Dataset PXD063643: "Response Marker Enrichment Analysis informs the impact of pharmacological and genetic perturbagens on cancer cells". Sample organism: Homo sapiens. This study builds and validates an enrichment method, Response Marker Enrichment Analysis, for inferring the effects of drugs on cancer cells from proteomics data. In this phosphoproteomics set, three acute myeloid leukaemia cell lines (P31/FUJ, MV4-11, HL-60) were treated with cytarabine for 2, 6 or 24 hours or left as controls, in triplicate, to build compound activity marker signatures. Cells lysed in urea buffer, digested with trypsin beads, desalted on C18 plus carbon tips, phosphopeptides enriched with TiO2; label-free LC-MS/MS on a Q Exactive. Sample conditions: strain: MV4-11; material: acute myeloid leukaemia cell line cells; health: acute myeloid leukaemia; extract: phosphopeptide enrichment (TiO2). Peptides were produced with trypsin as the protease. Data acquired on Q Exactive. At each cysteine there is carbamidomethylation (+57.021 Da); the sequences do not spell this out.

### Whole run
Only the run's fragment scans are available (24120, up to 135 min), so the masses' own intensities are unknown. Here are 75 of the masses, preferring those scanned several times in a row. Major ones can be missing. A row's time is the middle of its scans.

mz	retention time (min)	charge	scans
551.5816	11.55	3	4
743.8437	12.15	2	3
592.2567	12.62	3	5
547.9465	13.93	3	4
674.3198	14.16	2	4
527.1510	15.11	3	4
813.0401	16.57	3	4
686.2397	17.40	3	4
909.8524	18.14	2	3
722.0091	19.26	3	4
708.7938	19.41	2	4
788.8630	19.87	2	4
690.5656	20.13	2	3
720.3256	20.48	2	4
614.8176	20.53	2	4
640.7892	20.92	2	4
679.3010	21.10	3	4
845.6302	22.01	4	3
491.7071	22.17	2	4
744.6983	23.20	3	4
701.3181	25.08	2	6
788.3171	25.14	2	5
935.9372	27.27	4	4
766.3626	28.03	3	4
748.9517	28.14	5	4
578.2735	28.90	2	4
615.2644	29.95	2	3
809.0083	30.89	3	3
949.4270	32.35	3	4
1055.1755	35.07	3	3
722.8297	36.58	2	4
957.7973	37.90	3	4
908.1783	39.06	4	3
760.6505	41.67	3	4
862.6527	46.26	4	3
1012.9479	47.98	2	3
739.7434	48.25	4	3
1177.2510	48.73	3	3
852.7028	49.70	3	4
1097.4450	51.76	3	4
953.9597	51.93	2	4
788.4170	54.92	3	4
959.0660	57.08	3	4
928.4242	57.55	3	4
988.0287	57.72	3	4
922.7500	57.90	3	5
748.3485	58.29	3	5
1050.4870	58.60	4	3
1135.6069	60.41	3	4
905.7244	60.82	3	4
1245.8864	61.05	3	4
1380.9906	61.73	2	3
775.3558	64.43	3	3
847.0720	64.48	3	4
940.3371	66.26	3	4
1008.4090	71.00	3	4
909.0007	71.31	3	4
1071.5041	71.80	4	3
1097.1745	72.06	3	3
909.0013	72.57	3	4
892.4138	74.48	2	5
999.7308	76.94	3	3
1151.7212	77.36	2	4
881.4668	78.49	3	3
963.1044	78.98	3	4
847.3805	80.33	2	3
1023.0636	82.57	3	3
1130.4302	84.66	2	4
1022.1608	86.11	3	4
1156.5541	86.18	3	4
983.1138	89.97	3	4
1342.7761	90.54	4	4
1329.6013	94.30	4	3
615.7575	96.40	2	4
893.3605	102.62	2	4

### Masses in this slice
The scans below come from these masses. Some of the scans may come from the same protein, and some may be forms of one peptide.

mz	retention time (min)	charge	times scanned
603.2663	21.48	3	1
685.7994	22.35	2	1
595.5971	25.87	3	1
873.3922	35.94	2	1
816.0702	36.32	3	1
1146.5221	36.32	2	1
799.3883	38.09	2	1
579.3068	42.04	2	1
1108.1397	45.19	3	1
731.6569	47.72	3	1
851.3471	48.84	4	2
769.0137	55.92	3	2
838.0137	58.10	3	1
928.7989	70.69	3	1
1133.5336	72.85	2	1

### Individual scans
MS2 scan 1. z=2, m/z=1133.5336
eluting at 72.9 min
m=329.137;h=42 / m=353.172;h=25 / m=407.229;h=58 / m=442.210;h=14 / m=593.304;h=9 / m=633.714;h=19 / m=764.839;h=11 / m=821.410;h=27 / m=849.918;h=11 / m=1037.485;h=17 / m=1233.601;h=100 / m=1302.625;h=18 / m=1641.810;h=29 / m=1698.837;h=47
Candidates, best first:
1) EQIVGPLES[Phospho]PVEDSLWPYK: fairly confident
Identified fragments:
407.229: y3
593.304: y4
821.410: y14-H3PO4++
849.918: y15-H3PO4++
1037.485: y8
1233.601: y10
1302.625: y11-H3PO4
1641.810: y14-H3PO4
1698.837: y15-H3PO4

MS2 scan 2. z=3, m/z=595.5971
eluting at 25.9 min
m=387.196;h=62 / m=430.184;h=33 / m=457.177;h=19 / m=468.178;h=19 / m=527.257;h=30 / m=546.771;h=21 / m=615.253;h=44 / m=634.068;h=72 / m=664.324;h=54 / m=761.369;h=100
Candidates, best first:
1) ASHGDFPLTPHAS[Phospho]PDR: fairly confident
Identified fragments:
387.196: y3
430.184: y7++
468.178: b5
527.257: y5-H3PO4
615.253: b6
664.324: y6-H3PO4
761.369: y7-H3PO4

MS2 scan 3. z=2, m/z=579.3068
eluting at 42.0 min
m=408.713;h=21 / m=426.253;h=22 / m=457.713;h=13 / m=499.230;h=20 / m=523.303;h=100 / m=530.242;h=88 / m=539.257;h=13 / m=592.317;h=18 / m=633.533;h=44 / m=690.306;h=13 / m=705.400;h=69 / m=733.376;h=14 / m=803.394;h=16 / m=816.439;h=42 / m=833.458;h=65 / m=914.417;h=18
Candidates, best first:
1) ILQLS[Phospho]PPGPR: confident
Identified fragments:
426.253: y4
457.713: y8-NH3++
523.303: y5
592.317: y6-H3PO4
690.306: y6
705.400: y7-H3PO4
803.394: y7
833.458: y8-H3PO4
914.417: y8-NH3

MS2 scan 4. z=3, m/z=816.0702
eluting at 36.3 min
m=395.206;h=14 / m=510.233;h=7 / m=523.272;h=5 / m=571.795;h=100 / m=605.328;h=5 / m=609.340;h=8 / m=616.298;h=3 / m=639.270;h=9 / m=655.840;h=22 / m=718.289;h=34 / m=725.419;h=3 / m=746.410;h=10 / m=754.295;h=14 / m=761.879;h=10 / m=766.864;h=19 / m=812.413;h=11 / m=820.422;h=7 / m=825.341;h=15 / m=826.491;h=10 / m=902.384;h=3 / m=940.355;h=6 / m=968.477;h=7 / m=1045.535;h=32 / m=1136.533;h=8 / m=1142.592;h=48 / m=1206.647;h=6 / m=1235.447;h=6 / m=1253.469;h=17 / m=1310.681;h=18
Candidates, best first:
1) AKS[Phospho]ELTLTPDPAPPMAHSPLHR: tentative
2) AKSELT[Phospho]LTPDPAPPMAHSPLHR: doubtful
3) AKSELTLT[Phospho]PDPAPPMAHSPLHR: doubtful
Identified fragments under the best match:
523.272: y9++
571.795: y10++
609.340: y5
655.840: y12++
725.419: b7-H3PO4
746.410: y6
761.879: y14++
812.413: y15++
1045.535: y9
1136.533: b10
1142.592: y10
1206.647: b12-H3PO4
1310.681: y12

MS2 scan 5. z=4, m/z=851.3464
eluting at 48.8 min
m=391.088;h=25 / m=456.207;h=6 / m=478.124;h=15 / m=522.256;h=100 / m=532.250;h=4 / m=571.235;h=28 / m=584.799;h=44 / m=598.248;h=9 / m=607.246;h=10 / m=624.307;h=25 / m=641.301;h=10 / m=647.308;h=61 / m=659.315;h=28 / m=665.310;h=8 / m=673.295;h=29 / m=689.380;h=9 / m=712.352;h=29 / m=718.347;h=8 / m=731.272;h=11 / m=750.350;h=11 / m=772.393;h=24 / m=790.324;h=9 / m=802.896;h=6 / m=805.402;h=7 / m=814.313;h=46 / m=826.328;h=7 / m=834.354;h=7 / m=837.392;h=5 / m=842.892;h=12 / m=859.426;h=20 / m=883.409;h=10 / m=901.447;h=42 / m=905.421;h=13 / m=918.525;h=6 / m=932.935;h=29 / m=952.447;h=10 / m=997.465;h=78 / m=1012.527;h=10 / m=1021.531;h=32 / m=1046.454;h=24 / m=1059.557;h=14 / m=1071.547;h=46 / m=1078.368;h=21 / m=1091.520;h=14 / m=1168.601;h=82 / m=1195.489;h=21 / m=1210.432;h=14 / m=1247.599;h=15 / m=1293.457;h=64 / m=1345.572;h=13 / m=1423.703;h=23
Candidates, best first:
1) CDDSPRT[Phospho]PSNTPSAEADWS[Phospho]PGLELHPDYK: fairly confident
2) CDDS[Phospho]PRTPSNTPSAEADWS[Phospho]PGLELHPDYK: doubtful
Identified fragments under the best match:
391.088: b3
456.207: PSAEA internal
478.124: b4
522.256: y4
571.235: PSAEAD internal
584.799: y10++
607.246: b11-H3PO4++
641.301: y5-H2O
659.315: y5
712.352: y12-H3PO4++
731.272: b6
772.393: y6
814.313: b7-H3PO4
901.447: y7
905.421: y16-H3PO4++
997.465: y18-H3PO4++
1046.454: y18++
1071.547: y9
1078.368: b9-H2O
1168.601: y10
1210.432: b10
1293.457: b11-H2O
1423.703: y12-H3PO4

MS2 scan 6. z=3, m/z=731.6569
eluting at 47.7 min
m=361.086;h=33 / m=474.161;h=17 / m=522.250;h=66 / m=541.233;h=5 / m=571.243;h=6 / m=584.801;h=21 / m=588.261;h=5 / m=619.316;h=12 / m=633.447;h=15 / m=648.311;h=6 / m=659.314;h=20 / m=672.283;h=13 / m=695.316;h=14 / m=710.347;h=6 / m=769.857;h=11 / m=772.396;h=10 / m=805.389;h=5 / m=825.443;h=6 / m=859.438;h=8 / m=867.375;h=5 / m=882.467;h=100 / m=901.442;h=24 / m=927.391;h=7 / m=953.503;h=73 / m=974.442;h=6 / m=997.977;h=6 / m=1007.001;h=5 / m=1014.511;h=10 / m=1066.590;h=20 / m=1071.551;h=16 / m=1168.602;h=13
Against scan 5, this peptide measures about 1209.41 Da lighter. Recurring here: that scan's y4, y5, y6, y7, y9, y10 and y10++.
Candidates, best first:
1) TPSAEADWS[Phospho]PGLELHPDYK: confident
Identified fragments:
522.250: y4
584.801: y10++
619.316: y11-H3PO4++
659.314: y5
672.283: b7
769.857: y13-H3PO4++
772.396: y6
805.389: y14-H3PO4++
901.442: y7
927.391: b9-H3PO4
1014.511: y8
1071.551: y9
1168.602: y10

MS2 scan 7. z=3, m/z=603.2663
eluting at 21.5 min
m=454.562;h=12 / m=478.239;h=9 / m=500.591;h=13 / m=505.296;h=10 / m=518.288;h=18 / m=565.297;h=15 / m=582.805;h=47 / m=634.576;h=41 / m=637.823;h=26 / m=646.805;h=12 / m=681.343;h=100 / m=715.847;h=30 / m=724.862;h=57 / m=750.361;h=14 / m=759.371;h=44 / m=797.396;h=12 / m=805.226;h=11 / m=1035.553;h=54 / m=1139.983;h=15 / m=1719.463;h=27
Candidates, best first:
1) SSSSS[Phospho]QESLNRPFSSK: leaning
2) SSSS[Phospho]SQESLNRPFSSK: doubtful
Identified fragments under the best match:
518.288: y9++
565.297: y5
582.805: y10++
637.823: y11-H2O++
681.343: y12-H3PO4++
724.862: y13-H3PO4++
1035.553: y9

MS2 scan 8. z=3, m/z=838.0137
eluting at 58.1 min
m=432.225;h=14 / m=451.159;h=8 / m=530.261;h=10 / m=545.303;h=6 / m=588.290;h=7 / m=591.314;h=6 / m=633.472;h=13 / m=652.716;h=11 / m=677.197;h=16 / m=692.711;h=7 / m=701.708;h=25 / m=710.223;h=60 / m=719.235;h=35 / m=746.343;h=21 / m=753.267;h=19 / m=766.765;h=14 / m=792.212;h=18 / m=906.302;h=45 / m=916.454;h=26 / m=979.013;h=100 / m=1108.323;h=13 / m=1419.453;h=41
Candidates, best first:
1) HDS[Phospho]EQDNSDNNTIFVQGLGENV: fairly confident
Identified fragments:
432.225: FVQG internal
451.159: b4-H3PO4
588.290: y6
677.197: b5
710.223: b12-H2O++
719.235: b12++
766.765: b13-H2O++
792.212: b6
1108.323: b9
1419.453: b12-H2O

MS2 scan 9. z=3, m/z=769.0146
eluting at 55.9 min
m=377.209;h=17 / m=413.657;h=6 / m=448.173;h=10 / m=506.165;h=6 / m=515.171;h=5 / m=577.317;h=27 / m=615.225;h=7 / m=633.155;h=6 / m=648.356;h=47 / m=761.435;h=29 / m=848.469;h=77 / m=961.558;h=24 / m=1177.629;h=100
Candidates, best first:
1) CSTAGSS[Phospho]PNSVSELSLASLTEK: tentative
2) CSTAGS[Phospho]SPNSVSELSLASLTEK: doubtful
3) CS[Phospho]TAGSSPNSVSELSLASLTEK: doubtful
4) CSTAGSSPNS[Phospho]VSELSLASLTEK: doubtful
Identified fragments under the best match:
577.317: y5
648.356: y6
761.435: y7
848.469: y8
961.558: y9
1177.629: y11

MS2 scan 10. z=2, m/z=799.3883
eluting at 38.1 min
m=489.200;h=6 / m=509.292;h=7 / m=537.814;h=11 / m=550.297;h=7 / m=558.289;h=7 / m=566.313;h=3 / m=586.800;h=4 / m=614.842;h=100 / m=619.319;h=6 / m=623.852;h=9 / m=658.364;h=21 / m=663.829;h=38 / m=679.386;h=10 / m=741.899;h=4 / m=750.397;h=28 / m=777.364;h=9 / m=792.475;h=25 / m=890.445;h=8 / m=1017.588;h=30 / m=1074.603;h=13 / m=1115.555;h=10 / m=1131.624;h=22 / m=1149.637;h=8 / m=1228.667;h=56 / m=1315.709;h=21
Candidates, best first:
1) SPSPGGPQLS[Phospho]PQLPR: confident
Identified fragments:
509.292: y9-H3PO4++
550.297: PGGPQL internal
558.289: y9++
566.313: y11-H3PO4++
586.800: y10++
614.842: y12-H3PO4++
658.364: y13-H3PO4++
663.829: y12++
679.386: y6-H3PO4
750.397: p-H3PO4++
777.364: y6
792.475: y7-H3PO4
890.445: y7
1017.588: y9-H3PO4
1074.603: y10-H3PO4
1115.555: y9
1131.624: y11-H3PO4
1228.667: y12-H3PO4
1315.709: y13-H3PO4

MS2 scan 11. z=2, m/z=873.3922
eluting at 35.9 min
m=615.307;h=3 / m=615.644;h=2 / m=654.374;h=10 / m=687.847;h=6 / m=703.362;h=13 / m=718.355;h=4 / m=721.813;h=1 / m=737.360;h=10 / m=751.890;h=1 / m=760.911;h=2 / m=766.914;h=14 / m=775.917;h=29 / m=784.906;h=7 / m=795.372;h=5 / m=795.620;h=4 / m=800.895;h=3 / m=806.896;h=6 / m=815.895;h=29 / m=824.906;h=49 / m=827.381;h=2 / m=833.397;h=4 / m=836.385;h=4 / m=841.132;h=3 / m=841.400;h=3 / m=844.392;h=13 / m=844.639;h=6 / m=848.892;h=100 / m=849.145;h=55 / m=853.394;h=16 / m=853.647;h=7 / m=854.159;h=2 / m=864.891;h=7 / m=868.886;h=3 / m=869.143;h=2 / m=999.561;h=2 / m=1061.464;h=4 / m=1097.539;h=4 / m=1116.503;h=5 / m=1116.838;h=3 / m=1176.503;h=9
Candidates, best first: unknown

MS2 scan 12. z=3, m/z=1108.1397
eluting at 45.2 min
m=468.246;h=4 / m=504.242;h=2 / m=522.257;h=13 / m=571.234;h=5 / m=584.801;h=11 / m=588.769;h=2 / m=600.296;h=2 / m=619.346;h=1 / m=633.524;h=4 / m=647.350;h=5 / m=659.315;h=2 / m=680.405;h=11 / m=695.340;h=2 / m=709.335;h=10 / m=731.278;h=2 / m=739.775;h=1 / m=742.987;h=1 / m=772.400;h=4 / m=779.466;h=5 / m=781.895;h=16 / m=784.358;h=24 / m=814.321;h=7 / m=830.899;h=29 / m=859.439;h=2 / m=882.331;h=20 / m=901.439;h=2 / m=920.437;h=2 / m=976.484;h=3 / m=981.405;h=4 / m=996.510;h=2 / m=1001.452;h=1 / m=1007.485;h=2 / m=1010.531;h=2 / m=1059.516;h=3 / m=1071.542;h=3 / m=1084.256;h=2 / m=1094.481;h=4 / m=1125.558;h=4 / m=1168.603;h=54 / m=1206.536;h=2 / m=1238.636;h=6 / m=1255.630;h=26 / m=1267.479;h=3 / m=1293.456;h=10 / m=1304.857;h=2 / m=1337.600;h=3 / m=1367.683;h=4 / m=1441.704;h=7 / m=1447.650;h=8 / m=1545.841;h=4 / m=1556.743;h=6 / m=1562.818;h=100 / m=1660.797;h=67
Compared with scan 5, the neutral mass is about 79.96 Da lighter. Recurring here: scan 5's b6, y4, y5, y6, y7, y9, y10 and y10++.
Candidates, best first:
1) CDDSPRT[Phospho]PSNTPSAEADWSPGLELHPDYK: tentative
2) CDDS[Phospho]PRTPSNTPSAEADWSPGLELHPDYK: doubtful
3) CDDSPRTPS[Phospho]NTPSAEADWSPGLELHPDYK: doubtful
4) CDDSPRTPSNT[Phospho]PSAEADWSPGLELHPDYK: doubtful
Identified fragments under the best match:
504.242: y4-H2O
522.257: y4
571.234: PSAEAD internal
584.801: y10++
647.350: PGLELH internal
659.315: y5
731.278: b6
739.775: b13-NH3++
772.400: y6
814.321: b7-H3PO4
901.439: y7
996.510: y8-H2O
1071.542: y9
1168.603: y10
1255.630: y11
1267.479: b23-NH3++
1293.456: b11-H2O
1441.704: y12
1556.743: y13

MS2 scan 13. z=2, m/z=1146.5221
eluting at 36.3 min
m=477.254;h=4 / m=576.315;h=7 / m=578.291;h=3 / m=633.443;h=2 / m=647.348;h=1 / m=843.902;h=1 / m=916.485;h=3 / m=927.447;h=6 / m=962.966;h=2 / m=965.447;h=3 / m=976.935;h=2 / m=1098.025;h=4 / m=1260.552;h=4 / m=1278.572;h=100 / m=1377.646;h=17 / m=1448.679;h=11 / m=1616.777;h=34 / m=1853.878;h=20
Candidates, best first:
1) TPAAPAS[Phospho]PAAVPSEGSGGSTTGWR: fairly confident
Identified fragments:
578.291: b7-H3PO4
916.485: b11-H3PO4
927.447: y20-H3PO4++
962.966: y21-H3PO4++
965.447: y10
1260.552: y13-H2O
1278.572: y13
1377.646: y14
1448.679: y15
1616.777: y17
1853.878: y20-H3PO4

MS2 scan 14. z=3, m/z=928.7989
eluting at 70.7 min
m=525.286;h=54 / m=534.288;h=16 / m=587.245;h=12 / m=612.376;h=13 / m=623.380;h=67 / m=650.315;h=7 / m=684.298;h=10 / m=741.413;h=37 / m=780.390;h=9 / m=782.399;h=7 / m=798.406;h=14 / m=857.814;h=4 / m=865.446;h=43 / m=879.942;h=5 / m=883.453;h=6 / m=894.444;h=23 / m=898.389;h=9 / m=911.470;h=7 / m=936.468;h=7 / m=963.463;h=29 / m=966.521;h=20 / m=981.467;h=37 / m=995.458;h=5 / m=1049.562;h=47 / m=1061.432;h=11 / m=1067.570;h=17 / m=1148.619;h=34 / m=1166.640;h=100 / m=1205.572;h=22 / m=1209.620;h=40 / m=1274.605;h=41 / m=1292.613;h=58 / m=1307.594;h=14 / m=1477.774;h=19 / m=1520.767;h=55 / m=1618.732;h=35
Candidates, best first:
1) LAALKDEPQTVPDVPSFGES[Phospho]PPLSPI: leaning
2) LAALKDEPQTVPDVPS[Phospho]FGESPPLSPI: doubtful
Identified fragments under the best match:
525.286: b10-H2O++
534.288: b10++
612.376: b6
623.380: y6
741.413: b7
966.521: b9
1049.562: b10-H2O
1067.570: b10
1148.619: b11-H2O
1166.640: b11
1209.620: y12-H3PO4
1307.594: y12
1477.774: b14
1520.767: y15-H3PO4
1618.732: y15

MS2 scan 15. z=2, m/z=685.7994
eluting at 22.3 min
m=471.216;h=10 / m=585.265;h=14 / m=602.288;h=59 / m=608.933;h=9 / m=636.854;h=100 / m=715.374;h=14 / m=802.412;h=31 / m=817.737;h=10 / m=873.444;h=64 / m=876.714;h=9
Candidates, best first:
1) S[Phospho]SGSVASLPQSDR: doubtful
2) SSGS[Phospho]VASLPQSDR: doubtful
3) SS[Phospho]GSVASLPQSDR: doubtful
Identified fragments under the best match:
471.216: b6-H3PO4
585.265: y5-NH3
602.288: y5
715.374: y6
802.412: y7
873.444: y8

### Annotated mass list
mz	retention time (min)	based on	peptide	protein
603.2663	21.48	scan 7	SSSSS[Phospho]QESLNRPFSSK (site uncertain)	CLASP2
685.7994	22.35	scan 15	S[Phospho]SGSVASLPQSDR (site uncertain)	CLASP2
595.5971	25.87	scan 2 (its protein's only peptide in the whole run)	ASHGDFPLTPHAS[Phospho]PDR	SEMA6B (rests on one peptide)
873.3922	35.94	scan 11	unknown	-
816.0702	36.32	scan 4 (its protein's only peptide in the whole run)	AKS[Phospho]ELTLTPDPAPPMAHSPLHR (site uncertain)	SPHK2 (rests on one peptide)
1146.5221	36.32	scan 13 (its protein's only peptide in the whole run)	TPAAPAS[Phospho]PAAVPSEGSGGSTTGWR	CENPB (rests on one peptide)
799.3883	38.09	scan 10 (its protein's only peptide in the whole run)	SPSPGGPQLS[Phospho]PQLPR	NCKAP5L (rests on one peptide)
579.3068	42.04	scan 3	ILQLS[Phospho]PPGPR	FNBP4
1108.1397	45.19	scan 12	CDDSPRT[Phospho]PSNTPSAEADWSPGLELHPDYK (site uncertain)	SAMHD1
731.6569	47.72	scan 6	TPSAEADWS[Phospho]PGLELHPDYK	SAMHD1
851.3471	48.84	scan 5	CDDSPRT[Phospho]PSNTPSAEADWS[Phospho]PGLELHPDYK (site uncertain)	SAMHD1
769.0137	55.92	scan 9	CSTAGSS[Phospho]PNSVSELSLASLTEK (site uncertain)	SPECC1
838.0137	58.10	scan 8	HDS[Phospho]EQDNSDNNTIFVQGLGENV	FUS
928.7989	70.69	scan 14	LAALKDEPQTVPDVPSFGES[Phospho]PPLSPI (site uncertain)	JUND
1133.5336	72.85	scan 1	EQIVGPLES[Phospho]PVEDSLWPYK	SAMHD1

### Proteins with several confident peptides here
- Scans 1, 5, 6 and 12: 3 peptides of Deoxynucleoside triphosphate triphosphohydrolase SAMHD1 (SAMHD1, Q9Y3Z3). These scans cover residues 15-43 and 270-288 of its 626 residues.
- Scans 7 and 15: 2 peptides of CLIP-associating protein 2 (CLASP2, O75122). These scans cover residues 310-338 of its 1294 residues.